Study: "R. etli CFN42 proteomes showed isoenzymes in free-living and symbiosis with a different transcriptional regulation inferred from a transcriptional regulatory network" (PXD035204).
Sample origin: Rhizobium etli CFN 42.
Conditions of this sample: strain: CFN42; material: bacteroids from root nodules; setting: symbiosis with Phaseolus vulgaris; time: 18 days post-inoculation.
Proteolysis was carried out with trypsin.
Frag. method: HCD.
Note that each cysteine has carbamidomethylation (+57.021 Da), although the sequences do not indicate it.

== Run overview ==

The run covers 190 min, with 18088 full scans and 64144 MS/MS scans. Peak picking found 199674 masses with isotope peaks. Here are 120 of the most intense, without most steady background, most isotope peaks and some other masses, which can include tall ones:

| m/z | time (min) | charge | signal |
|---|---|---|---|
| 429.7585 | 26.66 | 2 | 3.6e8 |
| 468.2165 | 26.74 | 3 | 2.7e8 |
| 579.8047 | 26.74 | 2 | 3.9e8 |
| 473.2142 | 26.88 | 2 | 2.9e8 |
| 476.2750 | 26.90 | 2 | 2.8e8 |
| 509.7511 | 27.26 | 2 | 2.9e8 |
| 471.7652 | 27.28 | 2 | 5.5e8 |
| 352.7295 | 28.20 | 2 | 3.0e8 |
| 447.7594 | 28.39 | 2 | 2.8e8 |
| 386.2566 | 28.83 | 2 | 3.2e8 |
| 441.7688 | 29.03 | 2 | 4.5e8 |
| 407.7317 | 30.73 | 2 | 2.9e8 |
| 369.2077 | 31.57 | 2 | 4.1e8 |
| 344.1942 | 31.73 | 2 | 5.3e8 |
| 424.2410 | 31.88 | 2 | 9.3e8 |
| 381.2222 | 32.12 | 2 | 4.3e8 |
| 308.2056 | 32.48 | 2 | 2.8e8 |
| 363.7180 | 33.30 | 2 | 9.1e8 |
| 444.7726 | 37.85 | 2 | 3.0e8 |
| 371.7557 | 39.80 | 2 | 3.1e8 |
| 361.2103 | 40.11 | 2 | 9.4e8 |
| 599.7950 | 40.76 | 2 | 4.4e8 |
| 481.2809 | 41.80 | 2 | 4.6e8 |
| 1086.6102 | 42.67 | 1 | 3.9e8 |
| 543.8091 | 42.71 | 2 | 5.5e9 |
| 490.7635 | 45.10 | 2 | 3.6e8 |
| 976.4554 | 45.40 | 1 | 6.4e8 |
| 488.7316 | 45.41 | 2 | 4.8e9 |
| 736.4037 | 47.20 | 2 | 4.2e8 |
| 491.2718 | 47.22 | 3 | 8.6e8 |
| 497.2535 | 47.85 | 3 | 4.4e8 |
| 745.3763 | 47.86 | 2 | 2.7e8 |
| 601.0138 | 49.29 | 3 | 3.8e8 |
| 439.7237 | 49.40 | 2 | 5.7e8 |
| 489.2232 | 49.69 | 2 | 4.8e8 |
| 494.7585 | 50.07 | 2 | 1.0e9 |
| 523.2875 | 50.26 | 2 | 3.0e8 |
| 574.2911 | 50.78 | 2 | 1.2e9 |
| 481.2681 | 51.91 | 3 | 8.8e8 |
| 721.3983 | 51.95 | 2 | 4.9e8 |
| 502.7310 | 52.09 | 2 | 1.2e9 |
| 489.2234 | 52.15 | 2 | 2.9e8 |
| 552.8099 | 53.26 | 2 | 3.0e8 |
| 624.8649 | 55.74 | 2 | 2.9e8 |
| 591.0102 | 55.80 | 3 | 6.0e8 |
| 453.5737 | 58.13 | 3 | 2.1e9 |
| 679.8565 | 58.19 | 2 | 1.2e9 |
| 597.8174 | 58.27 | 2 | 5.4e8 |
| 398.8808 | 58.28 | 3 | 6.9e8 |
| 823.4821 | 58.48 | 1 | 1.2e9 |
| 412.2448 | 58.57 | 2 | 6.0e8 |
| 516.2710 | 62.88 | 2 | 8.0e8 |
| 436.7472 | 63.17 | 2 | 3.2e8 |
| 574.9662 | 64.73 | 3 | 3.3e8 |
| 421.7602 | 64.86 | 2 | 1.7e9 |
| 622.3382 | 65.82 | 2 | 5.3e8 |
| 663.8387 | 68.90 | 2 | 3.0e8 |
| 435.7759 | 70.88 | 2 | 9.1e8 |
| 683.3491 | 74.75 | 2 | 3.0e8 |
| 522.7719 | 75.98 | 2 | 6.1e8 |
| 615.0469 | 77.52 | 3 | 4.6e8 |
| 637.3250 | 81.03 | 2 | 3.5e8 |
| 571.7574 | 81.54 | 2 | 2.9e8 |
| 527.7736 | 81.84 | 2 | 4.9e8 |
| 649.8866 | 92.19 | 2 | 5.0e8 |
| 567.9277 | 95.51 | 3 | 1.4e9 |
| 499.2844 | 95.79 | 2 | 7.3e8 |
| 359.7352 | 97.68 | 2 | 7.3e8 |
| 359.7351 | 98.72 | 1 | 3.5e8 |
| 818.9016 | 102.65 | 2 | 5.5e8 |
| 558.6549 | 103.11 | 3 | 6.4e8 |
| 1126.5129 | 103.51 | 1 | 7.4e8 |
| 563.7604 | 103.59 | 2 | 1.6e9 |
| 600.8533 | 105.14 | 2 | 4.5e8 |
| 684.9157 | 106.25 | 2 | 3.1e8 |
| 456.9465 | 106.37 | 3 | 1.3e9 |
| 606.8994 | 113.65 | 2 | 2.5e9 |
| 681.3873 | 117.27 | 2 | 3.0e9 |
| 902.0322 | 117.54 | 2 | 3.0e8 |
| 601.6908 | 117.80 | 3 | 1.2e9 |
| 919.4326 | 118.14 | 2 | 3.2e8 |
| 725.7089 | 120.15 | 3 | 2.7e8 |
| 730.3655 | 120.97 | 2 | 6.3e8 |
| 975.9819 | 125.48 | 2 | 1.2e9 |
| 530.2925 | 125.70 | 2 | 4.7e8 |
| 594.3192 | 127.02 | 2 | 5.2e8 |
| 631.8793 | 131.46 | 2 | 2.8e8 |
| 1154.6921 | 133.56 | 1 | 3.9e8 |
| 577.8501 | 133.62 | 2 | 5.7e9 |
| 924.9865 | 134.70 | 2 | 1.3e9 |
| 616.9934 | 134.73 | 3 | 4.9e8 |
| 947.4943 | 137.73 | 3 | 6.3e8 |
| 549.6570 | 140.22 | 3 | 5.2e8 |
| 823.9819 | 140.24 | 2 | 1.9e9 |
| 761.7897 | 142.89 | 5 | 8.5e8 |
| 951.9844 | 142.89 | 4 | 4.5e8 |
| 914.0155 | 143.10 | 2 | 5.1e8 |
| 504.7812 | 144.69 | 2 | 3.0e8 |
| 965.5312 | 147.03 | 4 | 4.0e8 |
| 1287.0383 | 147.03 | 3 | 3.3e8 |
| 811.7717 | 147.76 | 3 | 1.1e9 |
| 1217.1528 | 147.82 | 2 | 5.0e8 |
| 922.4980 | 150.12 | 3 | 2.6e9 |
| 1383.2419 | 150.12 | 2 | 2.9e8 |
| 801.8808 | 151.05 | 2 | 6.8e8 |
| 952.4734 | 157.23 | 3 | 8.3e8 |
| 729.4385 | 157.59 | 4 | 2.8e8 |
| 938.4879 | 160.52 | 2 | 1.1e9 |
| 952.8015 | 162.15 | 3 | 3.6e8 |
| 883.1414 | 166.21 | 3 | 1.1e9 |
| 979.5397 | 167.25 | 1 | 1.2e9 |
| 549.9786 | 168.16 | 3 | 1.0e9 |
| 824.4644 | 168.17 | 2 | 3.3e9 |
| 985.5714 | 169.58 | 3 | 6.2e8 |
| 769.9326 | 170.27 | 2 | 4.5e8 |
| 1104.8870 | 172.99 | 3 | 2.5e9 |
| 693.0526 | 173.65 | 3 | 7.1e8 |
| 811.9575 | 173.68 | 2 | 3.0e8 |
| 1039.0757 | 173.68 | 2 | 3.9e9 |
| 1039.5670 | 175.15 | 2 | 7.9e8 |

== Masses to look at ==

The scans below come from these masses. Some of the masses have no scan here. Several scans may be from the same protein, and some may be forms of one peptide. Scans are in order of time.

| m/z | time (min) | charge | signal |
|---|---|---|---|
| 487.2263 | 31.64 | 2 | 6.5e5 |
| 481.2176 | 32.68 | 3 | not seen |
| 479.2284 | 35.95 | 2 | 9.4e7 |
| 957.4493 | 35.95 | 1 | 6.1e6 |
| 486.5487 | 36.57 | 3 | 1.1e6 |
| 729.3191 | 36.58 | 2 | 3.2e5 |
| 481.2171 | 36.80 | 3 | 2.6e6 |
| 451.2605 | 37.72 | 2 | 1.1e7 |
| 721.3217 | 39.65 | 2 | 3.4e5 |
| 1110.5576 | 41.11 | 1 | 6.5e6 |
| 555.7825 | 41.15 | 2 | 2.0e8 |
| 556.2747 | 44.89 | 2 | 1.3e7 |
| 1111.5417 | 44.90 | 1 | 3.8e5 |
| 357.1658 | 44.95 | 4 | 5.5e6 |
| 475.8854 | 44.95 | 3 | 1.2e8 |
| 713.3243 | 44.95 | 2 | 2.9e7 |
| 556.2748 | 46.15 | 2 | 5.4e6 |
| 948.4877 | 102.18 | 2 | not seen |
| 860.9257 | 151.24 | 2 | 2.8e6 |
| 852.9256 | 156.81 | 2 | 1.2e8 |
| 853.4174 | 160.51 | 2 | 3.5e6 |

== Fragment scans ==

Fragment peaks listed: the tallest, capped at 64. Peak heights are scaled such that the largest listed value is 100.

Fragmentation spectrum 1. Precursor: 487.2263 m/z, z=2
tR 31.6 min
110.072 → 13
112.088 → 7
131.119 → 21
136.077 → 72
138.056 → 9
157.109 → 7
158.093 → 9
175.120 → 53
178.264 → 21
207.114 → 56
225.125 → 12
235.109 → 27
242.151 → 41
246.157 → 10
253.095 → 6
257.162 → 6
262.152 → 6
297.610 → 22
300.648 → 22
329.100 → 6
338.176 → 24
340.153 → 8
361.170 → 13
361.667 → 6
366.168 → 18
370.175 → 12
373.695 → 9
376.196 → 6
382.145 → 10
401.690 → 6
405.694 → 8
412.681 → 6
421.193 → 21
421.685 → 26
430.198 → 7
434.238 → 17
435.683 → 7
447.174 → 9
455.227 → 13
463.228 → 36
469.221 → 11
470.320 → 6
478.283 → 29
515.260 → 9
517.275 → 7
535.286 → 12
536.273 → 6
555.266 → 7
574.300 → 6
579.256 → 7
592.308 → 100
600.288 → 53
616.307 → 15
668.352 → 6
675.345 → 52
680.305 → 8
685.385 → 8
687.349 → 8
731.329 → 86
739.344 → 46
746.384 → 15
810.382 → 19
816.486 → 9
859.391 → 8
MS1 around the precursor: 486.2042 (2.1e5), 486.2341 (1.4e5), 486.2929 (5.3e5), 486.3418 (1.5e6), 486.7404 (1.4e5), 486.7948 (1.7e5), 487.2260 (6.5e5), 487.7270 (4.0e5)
ID: YAM[+15.9949]GTSTAR [very strong]
Source protein: Pyruvate dehydrogenase E1 component subunit alpha (pdhA1, Q2K8W7)
Peak identities: 112.09 (Imm-R-17), 136.08 (Imm-Y), 157.11 (y1-18), 158.09 (y1-17), 175.12 (y1), 207.11 (a2), 235.11 (b2), 246.16 (y2), 338.18 (y7-64^2+), 361.17 (y7-18^2+), 370.18 (y7^2+), 373.70 (y8-64^2+), 382.15 (b3), 405.69 (y8^2+), 434.24 (y4), 455.23 (precursor-64^2+), 517.28 (y5-18), 535.29 (y5), 574.30 (y6-18), 592.31 (y6), 675.35 (y7-64), 739.34 (y7), 746.38 (y8-64), 810.38 (y8)

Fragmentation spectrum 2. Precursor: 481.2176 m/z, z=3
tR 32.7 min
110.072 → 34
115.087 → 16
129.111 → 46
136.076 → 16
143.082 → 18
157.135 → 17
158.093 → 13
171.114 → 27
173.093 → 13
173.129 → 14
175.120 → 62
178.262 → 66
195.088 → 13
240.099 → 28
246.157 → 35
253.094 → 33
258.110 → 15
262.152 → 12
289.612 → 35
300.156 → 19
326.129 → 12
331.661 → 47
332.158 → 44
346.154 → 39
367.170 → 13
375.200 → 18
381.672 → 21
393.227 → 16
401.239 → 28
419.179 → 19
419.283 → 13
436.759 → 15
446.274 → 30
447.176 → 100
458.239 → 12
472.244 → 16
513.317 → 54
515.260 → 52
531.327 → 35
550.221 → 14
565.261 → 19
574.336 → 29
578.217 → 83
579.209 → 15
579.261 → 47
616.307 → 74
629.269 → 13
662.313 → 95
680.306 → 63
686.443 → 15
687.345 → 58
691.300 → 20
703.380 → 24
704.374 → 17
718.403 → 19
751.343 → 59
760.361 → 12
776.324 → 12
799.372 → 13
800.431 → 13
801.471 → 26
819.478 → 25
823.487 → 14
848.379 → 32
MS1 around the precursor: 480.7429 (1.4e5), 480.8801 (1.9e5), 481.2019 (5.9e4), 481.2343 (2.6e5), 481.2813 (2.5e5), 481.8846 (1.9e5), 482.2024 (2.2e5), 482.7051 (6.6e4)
ID: DHGHMLATGM[+15.9949]EAR [very strong]
Source protein: Pyruvate dehydrogenase E1 component subunit alpha (pdhA1, Q2K8W7)
Peak identities: 110.07 (Imm-H), 158.09 (y1-17), 175.12 (y1), 246.16 (y2), 253.09 (b2), 289.61 (b5^2+), 326.13 (internal GHM), 346.15 (b6^2+), 367.17 (y7-18^2+), 375.20 (y3), 381.67 (b7^2+), 419.18 (a4), 447.18 (b4), 458.24 (y4-64), 515.26 (y5-64), 550.22 (a5), 578.22 (b5), 579.26 (y5), 616.31 (y6-64), 680.31 (y6), 687.35 (y7-64), 691.30 (b6), 751.34 (y7), 800.43 (y8-64)

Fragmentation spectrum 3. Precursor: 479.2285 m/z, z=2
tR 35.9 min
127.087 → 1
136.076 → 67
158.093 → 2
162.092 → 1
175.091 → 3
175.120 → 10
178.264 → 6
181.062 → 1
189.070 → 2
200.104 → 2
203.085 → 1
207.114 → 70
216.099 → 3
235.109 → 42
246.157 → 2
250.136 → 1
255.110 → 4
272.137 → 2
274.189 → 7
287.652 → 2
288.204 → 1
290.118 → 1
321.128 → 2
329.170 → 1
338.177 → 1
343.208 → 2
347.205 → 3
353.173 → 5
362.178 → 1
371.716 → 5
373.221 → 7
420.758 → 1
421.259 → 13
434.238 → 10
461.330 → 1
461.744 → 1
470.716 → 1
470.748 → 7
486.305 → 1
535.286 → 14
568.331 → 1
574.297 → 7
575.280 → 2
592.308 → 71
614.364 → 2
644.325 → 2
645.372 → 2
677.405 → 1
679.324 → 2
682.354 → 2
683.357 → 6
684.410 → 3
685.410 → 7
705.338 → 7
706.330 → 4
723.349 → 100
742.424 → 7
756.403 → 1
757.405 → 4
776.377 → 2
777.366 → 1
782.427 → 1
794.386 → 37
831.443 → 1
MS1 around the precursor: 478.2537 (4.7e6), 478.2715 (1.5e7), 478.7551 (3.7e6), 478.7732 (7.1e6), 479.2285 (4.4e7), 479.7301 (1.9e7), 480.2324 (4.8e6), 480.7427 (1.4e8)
Against scan 1, this peptide measures about 16.00 Da lighter. Shared peaks include that scan's b2, y1, y2, y4, y5 and y6. Shifted by that mass, divided by the ion's charge: that scan's y7 to 723.35, y7^2+ to 362.18, y8 to 794.39.
ID: YAMGTSTAR [very strong]
Source protein: Pyruvate dehydrogenase E1 component subunit alpha (pdhA1, Q2K8W7)
Peak identities: 136.08 (Imm-Y), 158.09 (y1-17), 175.09 (internal AM-28), 175.12 (y1), 189.07 (internal MG), 203.09 (internal AM), 207.11 (a2), 235.11 (b2), 246.16 (y2), 287.65 (y6-18^2+), 290.12 (internal MGT), 347.21 (y3), 353.17 (y7-18^2+), 362.18 (y7^2+), 434.24 (y4), 470.72 (precursor-17^2+), 535.29 (y5), 574.30 (y6-18), 575.28 (y6-17), 592.31 (y6), 705.34 (y7-18), 723.35 (y7), 776.38 (y8-18), 777.37 (y8-17), 794.39 (y8)

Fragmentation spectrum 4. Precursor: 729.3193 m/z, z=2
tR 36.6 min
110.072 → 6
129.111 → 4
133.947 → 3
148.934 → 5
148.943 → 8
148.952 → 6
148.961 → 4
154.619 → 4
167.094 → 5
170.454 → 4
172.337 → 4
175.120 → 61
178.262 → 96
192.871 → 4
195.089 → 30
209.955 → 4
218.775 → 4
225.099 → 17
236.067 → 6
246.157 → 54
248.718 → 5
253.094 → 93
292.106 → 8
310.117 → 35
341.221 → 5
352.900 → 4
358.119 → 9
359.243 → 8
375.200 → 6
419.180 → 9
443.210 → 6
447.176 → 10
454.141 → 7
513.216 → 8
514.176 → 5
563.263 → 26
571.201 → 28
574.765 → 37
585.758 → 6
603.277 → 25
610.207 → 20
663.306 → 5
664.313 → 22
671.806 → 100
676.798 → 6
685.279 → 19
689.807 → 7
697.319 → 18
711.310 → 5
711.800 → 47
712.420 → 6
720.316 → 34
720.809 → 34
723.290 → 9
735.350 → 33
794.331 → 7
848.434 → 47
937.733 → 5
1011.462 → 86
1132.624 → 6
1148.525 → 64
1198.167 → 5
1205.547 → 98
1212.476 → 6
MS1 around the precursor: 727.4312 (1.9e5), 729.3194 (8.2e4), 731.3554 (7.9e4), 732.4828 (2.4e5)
Compared with scan 2, the neutral mass is about 15.99 Da heavier. The peaks in common include that scan's b2, y1, y2 and y3.
ID: DHGH[+15.9949]M[+15.9949]LATGMEAR [very strong]
Source protein: Pyruvate dehydrogenase E1 component subunit alpha (pdhA1, Q2K8W7)
Peak identities: 110.07 (Imm-H), 167.09 (internal HG-28), 175.12 (y1), 195.09 (internal HG), 225.10 (a2), 246.16 (y2), 253.09 (b2), 292.11 (b3-18), 310.12 (b3), 358.12 (internal GH[+15.9949]M[+15.9949]), 375.20 (y3), 563.26 (y5), 574.77 (y10^2+), 603.28 (y11^2+), 610.21 (b5), 664.31 (y6), 671.81 (y12^2+), 697.32 (precursor-64^2+), 720.32 (precursor-18^2+), 720.81 (precursor-17^2+), 723.29 (b6), 735.35 (y7), 794.33 (b7), 848.43 (y8), 1148.53 (y10), 1205.55 (y11), 1212.48 (b11)

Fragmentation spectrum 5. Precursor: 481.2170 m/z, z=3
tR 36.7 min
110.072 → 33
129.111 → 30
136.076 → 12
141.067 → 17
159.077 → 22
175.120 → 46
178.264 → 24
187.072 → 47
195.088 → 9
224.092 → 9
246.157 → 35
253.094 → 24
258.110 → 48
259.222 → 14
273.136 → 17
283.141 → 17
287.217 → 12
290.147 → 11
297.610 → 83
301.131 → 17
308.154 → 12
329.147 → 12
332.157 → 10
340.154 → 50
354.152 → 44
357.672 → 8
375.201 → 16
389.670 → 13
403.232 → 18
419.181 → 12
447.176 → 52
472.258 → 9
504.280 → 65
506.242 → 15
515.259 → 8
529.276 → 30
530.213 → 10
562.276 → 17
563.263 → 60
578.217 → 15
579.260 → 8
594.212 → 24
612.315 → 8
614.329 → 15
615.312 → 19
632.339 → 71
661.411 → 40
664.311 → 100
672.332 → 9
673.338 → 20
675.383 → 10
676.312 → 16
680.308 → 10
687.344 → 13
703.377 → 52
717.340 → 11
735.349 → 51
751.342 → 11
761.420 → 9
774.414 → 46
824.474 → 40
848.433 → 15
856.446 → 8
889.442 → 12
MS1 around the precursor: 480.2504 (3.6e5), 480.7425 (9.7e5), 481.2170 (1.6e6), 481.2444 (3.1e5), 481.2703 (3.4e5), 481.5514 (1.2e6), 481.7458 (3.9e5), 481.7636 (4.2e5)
Same precursor as scan 2, but 4 min later. A modification may sit on another residue here, which would move the fragments between the two sites. Shared peaks include that scan's b2, b4, y1, y2 and y3.
ID: DHGHM[+15.9949]LATGMEAR [very strong]
Source protein: Pyruvate dehydrogenase E1 component subunit alpha (pdhA1, Q2K8W7)
Peak identities: 110.07 (Imm-H), 175.12 (y1), 224.09 (b4^2+), 246.16 (y2), 253.09 (b2), 297.61 (b5^2+), 354.15 (b6^2+), 375.20 (y3), 389.67 (b7^2+), 419.18 (a4), 447.18 (b4), 506.24 (y4), 530.21 (b5-64), 563.26 (y5), 594.21 (b5), 664.31 (y6), 717.34 (y7-18), 735.35 (y7), 848.43 (y8)
Likely co-fragmented peptide: ADAAQTLDR, 2+, precursor 480.74. Ions: 187.07 (b2), 258.11 (b3), 290.15 (y2), 329.15 (b4), 403.23 (y3), 504.28 (y4), 632.34 (y5), 703.38 (y6), 774.41 (y7), 889.44 (y8)

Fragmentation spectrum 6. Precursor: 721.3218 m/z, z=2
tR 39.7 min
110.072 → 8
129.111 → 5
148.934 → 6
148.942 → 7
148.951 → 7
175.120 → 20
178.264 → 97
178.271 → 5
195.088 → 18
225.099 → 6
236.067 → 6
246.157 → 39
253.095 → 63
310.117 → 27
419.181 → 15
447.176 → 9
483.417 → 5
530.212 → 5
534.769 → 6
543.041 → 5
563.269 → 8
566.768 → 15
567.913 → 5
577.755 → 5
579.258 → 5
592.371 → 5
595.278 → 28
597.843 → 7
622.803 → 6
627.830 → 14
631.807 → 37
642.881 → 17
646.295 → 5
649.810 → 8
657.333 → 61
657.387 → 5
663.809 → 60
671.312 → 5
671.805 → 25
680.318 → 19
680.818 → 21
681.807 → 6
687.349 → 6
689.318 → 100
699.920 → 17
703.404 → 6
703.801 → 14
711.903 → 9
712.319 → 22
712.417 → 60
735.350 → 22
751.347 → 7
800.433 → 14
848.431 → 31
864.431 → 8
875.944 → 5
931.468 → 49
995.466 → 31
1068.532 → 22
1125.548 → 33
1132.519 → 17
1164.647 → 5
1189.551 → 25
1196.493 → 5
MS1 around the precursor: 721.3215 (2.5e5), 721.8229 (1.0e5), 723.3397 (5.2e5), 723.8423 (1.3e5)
The same neutral mass as scan 5, in a different charge state, but 3 min later. Recurring here: that scan's b2, b4, y1, y2, y5, y7 and y8.
ID: DHGHM[+15.9949]LATGMEAR [moderate] / DHGHMLATGM[+15.9949]EAR [very weak]
Source protein: Pyruvate dehydrogenase E1 component subunit alpha (pdhA1, Q2K8W7)
Peak identities (first sequence): 110.07 (Imm-H), 175.12 (y1), 225.10 (a2), 246.16 (y2), 253.10 (b2), 310.12 (b3), 419.18 (a4), 447.18 (b4), 530.21 (b5-64), 534.77 (y10-64^2+), 563.27 (y5), 566.77 (y10^2+), 595.28 (y11^2+), 631.81 (y12-64^2+), 646.30 (y6-18), 663.81 (y12^2+), 712.32 (precursor-18^2+), 735.35 (y7), 848.43 (y8), 931.47 (y9-64), 995.47 (y9), 1068.53 (y10-64), 1125.55 (y11-64), 1132.52 (y10), 1189.55 (y11), 1196.49 (b11)

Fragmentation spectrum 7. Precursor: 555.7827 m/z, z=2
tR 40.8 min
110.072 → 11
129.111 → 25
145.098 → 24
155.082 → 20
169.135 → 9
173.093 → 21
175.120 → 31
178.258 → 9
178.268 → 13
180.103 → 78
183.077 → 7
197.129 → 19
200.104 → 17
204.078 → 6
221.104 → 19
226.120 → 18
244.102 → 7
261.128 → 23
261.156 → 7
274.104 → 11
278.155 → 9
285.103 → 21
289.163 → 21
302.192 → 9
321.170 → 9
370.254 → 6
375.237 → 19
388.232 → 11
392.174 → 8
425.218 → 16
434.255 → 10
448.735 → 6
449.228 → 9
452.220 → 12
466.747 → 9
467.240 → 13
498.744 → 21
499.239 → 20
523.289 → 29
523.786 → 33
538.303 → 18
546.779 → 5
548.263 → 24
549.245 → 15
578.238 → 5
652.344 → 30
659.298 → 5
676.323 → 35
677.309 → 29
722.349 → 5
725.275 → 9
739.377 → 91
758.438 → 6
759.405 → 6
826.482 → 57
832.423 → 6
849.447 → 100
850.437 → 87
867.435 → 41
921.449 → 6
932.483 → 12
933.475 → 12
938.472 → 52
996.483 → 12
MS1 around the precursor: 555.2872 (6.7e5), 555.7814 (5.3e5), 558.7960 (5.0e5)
ID: ATAQSNYSLR [very strong]
Source protein: Pyruvate dehydrogenase E1 component subunit alpha (pdhA1, Q2K8W7)
Peak identities: 145.10 (a2), 155.08 (b2-18), 173.09 (b2), 175.12 (y1), 226.12 (b3-18), 375.24 (y3), 425.22 (y7-18^2+), 538.30 (y4), 546.78 (precursor-18^2+), 652.34 (y5), 722.35 (y6-17), 739.38 (y6), 867.44 (y7), 921.45 (y8-17), 938.47 (y8)

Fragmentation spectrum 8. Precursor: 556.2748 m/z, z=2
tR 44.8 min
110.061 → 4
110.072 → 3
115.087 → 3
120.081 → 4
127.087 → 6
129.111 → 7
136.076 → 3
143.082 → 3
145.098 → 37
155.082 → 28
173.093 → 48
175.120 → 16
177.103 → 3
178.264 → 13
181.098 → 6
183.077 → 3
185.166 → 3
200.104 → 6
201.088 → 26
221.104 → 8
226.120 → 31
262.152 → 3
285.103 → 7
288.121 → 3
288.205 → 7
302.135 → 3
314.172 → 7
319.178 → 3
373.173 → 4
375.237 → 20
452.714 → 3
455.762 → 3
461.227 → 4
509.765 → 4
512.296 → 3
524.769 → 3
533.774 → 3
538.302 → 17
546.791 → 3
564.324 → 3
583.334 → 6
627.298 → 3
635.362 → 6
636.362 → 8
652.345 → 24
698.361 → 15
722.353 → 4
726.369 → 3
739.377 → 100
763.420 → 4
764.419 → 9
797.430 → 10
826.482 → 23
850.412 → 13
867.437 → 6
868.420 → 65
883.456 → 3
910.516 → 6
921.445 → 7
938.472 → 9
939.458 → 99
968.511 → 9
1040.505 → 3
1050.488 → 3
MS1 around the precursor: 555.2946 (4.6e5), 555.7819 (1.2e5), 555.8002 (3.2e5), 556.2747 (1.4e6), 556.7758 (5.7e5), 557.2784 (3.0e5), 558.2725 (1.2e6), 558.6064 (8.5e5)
Compared with scan 7, this peptide measures about 0.98 Da heavier. Recurring here: scan 7's b2, y1, y3, y4, y5 and y6. Shifted by that mass: that scan's y7 to 868.42, y8 to 939.46.
ID: ATAQ[+0.9840]SNYSLR [very strong]
Source protein: Pyruvate dehydrogenase E1 component subunit alpha (pdhA1, Q2K8W7)
Peak identities: 136.08 (Imm-Y), 145.10 (a2), 155.08 (b2-18), 173.09 (b2), 175.12 (y1), 201.09 (internal AQ[+0.9840]), 226.12 (b3-18), 288.12 (internal AQ[+0.9840]S), 288.21 (y2), 302.14 (internal TAQ[+0.9840]), 373.17 (b4), 375.24 (y3), 461.23 (y8-18^2+), 538.30 (y4), 652.35 (y5), 722.35 (y6-17), 739.38 (y6), 850.41 (y7-18), 868.42 (y7), 921.45 (y8-18), 939.46 (y8), 1040.51 (y9)

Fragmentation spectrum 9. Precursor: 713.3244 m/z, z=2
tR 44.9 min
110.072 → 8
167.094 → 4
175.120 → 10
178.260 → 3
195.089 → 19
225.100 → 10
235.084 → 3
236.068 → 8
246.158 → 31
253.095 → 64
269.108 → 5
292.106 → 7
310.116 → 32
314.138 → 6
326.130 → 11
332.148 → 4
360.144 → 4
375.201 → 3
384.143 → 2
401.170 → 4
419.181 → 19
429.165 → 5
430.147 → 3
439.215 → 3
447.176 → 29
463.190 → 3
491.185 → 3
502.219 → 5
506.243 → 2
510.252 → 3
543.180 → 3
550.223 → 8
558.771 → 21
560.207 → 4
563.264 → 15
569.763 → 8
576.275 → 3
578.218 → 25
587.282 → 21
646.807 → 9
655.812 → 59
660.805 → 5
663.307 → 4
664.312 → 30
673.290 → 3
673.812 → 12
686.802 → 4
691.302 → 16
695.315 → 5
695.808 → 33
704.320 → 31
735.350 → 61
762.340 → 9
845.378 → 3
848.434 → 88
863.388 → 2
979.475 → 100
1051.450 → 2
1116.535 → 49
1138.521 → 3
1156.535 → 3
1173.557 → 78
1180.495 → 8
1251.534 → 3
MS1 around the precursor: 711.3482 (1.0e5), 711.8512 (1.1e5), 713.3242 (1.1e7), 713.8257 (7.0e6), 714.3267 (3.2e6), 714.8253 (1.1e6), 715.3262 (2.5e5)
Relative to scan 5, the neutral mass is about 15.99 Da lighter. Recurring here: scan 5's y1, y2, y3, y4, y5, y6, y7 and y8. Shifted by that mass: scan 5's b5 to 578.22.
ID: DHGHMLATGMEAR [very strong]
Source protein: Pyruvate dehydrogenase E1 component subunit alpha (pdhA1, Q2K8W7)
Peak identities: 110.07 (Imm-H), 167.09 (internal HG-28), 175.12 (y1), 195.09 (internal HG), 225.10 (a2), 235.08 (b2-18), 246.16 (y2), 253.10 (b2), 269.11 (internal HM), 292.11 (b3-18), 310.12 (b3), 326.13 (internal GHM), 332.15 (internal HGH), 375.20 (y3), 419.18 (a4), 429.17 (b4-18), 439.22 (internal GHML), 447.18 (b4), 463.19 (internal HGHM), 506.24 (y4), 550.22 (a5), 558.77 (y10^2+), 560.21 (b5-18), 563.26 (y5), 578.22 (b5), 587.28 (y11^2+), 646.81 (y12-18^2+), 655.81 (y12^2+), 663.31 (a6), 664.31 (y6), 673.29 (b6-18), 691.30 (b6), 704.32 (precursor-18^2+), 735.35 (y7), 762.34 (b7), 845.38 (b8-18), 848.43 (y8), 863.39 (b8), 979.48 (y9), 1051.45 (b10), 1116.54 (y10), 1156.54 (y11-17), 1173.56 (y11), 1180.50 (b11), 1251.53 (b12)

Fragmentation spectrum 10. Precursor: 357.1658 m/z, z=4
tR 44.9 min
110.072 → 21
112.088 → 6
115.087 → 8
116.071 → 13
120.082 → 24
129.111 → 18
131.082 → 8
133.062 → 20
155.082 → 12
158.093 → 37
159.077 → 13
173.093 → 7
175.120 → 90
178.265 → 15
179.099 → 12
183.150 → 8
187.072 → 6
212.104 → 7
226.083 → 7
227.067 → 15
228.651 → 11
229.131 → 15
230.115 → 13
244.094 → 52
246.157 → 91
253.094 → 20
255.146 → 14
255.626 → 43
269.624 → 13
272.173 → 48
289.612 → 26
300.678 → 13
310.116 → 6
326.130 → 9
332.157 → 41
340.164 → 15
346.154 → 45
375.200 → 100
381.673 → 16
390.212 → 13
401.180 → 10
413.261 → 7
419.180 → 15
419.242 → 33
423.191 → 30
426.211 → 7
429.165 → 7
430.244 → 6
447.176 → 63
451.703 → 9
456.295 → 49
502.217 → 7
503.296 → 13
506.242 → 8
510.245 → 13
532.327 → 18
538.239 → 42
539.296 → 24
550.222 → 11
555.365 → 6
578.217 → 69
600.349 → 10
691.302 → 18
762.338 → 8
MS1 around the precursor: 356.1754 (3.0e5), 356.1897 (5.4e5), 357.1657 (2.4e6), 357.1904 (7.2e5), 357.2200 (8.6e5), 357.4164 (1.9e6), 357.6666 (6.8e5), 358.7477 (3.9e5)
The same neutral mass as scan 9, at another charge and at about the same time. The peaks in common include scan 9's b4, b5, b6, b7, y1, y2, y3 and y4.
ID: DHGHMLATGMEAR [very strong]
Source protein: Pyruvate dehydrogenase E1 component subunit alpha (pdhA1, Q2K8W7)
Peak identities: 110.07 (Imm-H), 112.09 (Imm-R-17), 131.08 (internal TG-28), 155.08 (internal AT-18), 158.09 (y1-17), 159.08 (internal TG), 173.09 (internal AT), 175.12 (y1), 179.10 (y3-18^2+), 212.10 (internal ATG-18), 229.13 (y2-17), 230.12 (internal ATG), 246.16 (y2), 253.09 (b2), 289.61 (b5^2+), 310.12 (b3), 326.13 (internal GHM), 346.15 (b6^2+), 375.20 (y3), 381.67 (b7^2+), 419.18 (a4), 423.19 (b8-18^2+), 429.17 (b4-18), 447.18 (b4), 451.70 (b9-18^2+), 506.24 (y4), 550.22 (a5), 578.22 (b5), 691.30 (b6), 762.34 (b7)

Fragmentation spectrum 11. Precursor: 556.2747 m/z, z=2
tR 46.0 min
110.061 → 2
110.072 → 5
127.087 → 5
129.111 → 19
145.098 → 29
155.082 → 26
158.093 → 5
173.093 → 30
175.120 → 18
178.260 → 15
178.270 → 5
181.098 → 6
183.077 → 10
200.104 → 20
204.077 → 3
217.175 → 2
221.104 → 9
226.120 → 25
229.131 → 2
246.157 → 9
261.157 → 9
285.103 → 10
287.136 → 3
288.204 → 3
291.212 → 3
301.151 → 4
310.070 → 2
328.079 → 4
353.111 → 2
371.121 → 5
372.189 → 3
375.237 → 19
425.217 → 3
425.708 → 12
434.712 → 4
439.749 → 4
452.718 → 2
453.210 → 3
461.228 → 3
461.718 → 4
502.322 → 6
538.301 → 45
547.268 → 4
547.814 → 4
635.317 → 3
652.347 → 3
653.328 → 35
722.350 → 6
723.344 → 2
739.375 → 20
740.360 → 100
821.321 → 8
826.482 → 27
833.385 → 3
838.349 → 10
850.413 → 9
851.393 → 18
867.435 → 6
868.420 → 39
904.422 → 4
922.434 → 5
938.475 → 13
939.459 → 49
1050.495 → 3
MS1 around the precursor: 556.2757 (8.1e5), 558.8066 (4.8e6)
The same precursor as scan 8. A modification may sit on another residue here, which would move the fragments between the two sites. The peaks in common include scan 8's b2, y1, y2, y3, y4, y7 and y8.
ID: ATAQSN[+0.9840]YSLR [very strong]
Source protein: Pyruvate dehydrogenase E1 component subunit alpha (pdhA1, Q2K8W7)
Peak identities: 145.10 (a2), 155.08 (b2-18), 158.09 (y1-17), 173.09 (b2), 175.12 (y1), 200.10 (internal AQ), 226.12 (b3-18), 287.14 (internal AQS), 288.20 (y2), 301.15 (internal TAQ), 372.19 (b4), 375.24 (y3), 425.71 (y7-18^2+), 434.71 (y7^2+), 461.23 (y8-18^2+), 461.72 (y8-17^2+), 538.30 (y4), 547.27 (precursor-18^2+), 635.32 (y5-18), 653.33 (y5), 722.35 (y6-18), 740.36 (y6), 850.41 (y7-18), 851.39 (y7-17), 868.42 (y7), 922.43 (y8-17), 939.46 (y8)

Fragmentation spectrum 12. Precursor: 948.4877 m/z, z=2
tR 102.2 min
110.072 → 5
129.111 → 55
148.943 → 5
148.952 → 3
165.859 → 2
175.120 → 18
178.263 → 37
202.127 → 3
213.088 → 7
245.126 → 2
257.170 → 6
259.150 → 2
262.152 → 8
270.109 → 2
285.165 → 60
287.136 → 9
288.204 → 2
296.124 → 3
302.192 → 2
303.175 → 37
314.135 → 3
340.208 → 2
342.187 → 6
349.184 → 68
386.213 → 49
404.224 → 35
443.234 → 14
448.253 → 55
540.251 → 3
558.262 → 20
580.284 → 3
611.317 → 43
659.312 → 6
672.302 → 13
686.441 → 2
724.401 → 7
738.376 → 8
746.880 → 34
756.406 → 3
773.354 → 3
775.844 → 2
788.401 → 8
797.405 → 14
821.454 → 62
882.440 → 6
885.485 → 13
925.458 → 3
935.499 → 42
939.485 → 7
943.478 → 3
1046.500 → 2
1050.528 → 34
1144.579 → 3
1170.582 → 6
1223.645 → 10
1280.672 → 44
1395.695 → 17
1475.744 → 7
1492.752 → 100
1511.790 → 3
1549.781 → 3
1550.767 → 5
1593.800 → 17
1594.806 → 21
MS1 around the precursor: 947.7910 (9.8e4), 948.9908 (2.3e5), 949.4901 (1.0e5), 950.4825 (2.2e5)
ID: unidentified

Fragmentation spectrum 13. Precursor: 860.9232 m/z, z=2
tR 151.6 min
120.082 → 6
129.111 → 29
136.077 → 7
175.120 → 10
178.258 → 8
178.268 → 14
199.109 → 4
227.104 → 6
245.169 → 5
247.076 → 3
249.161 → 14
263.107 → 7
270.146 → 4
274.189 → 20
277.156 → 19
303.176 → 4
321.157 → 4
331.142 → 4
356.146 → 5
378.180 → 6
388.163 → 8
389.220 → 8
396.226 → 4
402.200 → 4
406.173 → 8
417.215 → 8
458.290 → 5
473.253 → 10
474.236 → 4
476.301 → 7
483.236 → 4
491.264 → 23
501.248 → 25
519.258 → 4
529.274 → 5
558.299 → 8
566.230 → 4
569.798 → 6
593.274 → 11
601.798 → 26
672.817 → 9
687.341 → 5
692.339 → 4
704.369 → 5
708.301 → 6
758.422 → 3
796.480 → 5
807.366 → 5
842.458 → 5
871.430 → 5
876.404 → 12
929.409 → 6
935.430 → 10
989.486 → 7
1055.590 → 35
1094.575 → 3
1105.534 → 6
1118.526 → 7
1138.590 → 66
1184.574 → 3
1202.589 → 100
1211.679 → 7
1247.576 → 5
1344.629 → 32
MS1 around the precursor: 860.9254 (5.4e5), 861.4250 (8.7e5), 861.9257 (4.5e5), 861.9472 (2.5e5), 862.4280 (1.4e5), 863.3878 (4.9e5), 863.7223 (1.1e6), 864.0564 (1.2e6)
ID: GSGFGIPGIQVDGM[+15.9949]DVR [very strong]
Source protein: Pyruvate dehydrogenase E1 component subunit alpha (pdhA1, Q2K8W7)
Peak identities: 120.08 (Imm-F), 175.12 (y1), 274.19 (y2), 331.14 (b4-18), 378.18 (a5), 388.16 (b5-18), 389.22 (y3), 396.23 (internal PGIQ), 406.17 (b5), 491.26 (a6), 501.25 (b6-18), 519.26 (b6), 529.27 (y5-64), 569.80 (y11-64^2+), 593.27 (y5), 601.80 (y11^2+), 708.30 (y6), 807.37 (y7), 871.43 (y8-64), 935.43 (y8), 1105.53 (y10), 1138.59 (y11-64), 1184.57 (y11-18), 1202.59 (y11)

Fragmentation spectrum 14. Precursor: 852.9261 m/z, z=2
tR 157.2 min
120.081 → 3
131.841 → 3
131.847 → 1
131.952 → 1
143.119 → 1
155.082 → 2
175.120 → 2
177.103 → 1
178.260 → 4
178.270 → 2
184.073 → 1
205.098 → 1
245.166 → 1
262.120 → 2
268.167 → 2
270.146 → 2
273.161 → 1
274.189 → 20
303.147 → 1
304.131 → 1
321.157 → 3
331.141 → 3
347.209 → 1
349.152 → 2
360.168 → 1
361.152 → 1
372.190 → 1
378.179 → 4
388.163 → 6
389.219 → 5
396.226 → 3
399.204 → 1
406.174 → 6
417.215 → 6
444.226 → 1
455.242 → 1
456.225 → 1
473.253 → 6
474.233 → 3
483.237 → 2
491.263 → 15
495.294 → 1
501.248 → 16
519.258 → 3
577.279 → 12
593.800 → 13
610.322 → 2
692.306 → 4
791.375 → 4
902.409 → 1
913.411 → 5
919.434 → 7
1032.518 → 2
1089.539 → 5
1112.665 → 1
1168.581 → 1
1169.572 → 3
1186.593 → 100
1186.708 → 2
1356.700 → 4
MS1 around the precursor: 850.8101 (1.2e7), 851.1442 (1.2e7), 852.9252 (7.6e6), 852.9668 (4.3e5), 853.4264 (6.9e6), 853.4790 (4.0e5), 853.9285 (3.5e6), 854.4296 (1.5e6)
Relative to scan 13, the neutral mass is about 15.99 Da lighter. Recurring here: that scan's b5, b6, y1, y2 and y3. Moved by the same mass: scan 13's y5 to 577.28, y6 to 692.31, y7 to 791.38, y8 to 919.43, y10 to 1089.54.
ID: GSGFGIPGIQVDGMDVR [very strong]
Source protein: Pyruvate dehydrogenase E1 component subunit alpha (pdhA1, Q2K8W7)
Peak identities: 120.08 (Imm-F), 155.08 (internal PG), 175.12 (y1), 177.10 (internal GF-28), 184.07 (b3-18), 205.10 (internal GF), 262.12 (internal GFG), 268.17 (internal GIP), 274.19 (y2), 321.16 (a4), 331.14 (b4-18), 349.15 (b4), 372.19 (y3-17), 378.18 (a5), 388.16 (b5-18), 389.22 (y3), 396.23 (internal PGIQ), 406.17 (b5), 491.26 (a6), 495.29 (internal PGIQV), 501.25 (b6-18), 519.26 (b6), 577.28 (y5), 593.80 (y11^2+), 610.32 (internal PGIQVD), 692.31 (y6), 791.38 (y7), 902.41 (y8-17), 919.43 (y8), 1032.52 (y9), 1089.54 (y10), 1169.57 (y11-17), 1186.59 (y11), 1356.70 (y13)

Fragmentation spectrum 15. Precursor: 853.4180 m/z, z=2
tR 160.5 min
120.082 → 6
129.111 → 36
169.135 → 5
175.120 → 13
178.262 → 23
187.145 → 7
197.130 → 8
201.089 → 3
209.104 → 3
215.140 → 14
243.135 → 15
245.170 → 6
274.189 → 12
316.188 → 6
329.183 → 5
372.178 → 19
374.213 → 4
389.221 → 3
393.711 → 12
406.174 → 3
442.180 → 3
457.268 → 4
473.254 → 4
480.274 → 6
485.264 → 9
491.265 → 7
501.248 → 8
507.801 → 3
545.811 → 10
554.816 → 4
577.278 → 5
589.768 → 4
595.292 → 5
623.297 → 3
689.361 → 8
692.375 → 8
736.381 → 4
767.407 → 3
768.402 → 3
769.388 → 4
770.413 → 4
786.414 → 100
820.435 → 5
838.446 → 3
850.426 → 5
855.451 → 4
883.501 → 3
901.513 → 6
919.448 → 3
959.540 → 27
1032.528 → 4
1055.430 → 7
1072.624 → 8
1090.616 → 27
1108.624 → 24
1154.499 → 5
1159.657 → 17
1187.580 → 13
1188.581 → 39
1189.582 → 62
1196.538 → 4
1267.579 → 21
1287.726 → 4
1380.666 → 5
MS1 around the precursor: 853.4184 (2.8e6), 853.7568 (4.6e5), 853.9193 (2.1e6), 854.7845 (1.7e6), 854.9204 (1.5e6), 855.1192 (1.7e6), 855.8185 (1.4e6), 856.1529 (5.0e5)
ID: GSGFGIPGIQ[+0.9840]VDGMDVR [very weak]
Source protein: Pyruvate dehydrogenase E1 component subunit alpha (pdhA1, Q2K8W7), if the peptide is right
Peak identities: 120.08 (Imm-F), 175.12 (y1), 274.19 (y2), 389.22 (y3), 406.17 (b5), 501.25 (b6-18), 577.28 (y5), 768.40 (b9-18), 786.41 (b9), 1187.58 (y11)

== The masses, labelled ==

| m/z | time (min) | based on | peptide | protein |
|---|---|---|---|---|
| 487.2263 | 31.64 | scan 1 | YAM[+15.9949]GTSTAR | pdhA1 |
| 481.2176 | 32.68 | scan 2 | DHGHMLATGM[+15.9949]EAR | pdhA1 |
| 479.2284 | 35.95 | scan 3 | YAMGTSTAR | pdhA1 |
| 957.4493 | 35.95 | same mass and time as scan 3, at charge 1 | YAMGTSTAR | pdhA1 |
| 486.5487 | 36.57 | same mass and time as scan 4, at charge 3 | DHGH[+15.9949]M[+15.9949]LATGMEAR | pdhA1 |
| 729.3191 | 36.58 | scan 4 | DHGH[+15.9949]M[+15.9949]LATGMEAR | pdhA1 |
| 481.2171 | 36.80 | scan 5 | DHGHM[+15.9949]LATGMEAR | pdhA1 |
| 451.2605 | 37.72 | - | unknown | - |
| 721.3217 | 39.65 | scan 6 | DHGHM[+15.9949]LATGMEAR (site uncertain) | pdhA1 |
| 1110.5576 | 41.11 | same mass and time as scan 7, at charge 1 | ATAQSNYSLR | pdhA1 |
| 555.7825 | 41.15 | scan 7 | ATAQSNYSLR | pdhA1 |
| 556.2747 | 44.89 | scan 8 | ATAQ[+0.9840]SNYSLR | pdhA1 |
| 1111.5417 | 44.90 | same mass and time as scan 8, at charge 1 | ATAQ[+0.9840]SNYSLR | pdhA1 |
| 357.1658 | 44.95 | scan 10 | DHGHMLATGMEAR | pdhA1 |
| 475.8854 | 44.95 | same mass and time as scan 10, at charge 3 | DHGHMLATGMEAR | pdhA1 |
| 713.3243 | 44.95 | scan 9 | DHGHMLATGMEAR | pdhA1 |
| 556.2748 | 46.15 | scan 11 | ATAQSN[+0.9840]YSLR | pdhA1 |
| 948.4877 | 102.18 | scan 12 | unknown | - |
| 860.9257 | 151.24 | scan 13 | GSGFGIPGIQVDGM[+15.9949]DVR | pdhA1 |
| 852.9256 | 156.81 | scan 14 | GSGFGIPGIQVDGMDVR | pdhA1 |
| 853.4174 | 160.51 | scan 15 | GSGFGIPGIQ[+0.9840]VDGMDVR (only a guess) | pdhA1, if the peptide is right |

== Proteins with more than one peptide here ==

- Scans 1, 2, 3, 4, 5, 6, 7, 8, 9, 10, 11, 13 and 14: 4 peptides of Pyruvate dehydrogenase E1 component subunit alpha (pdhA1, Q2K8W7). These scans cover residues 95-107 and 204-239 of its 348 residues. Scan 15 may belong here too.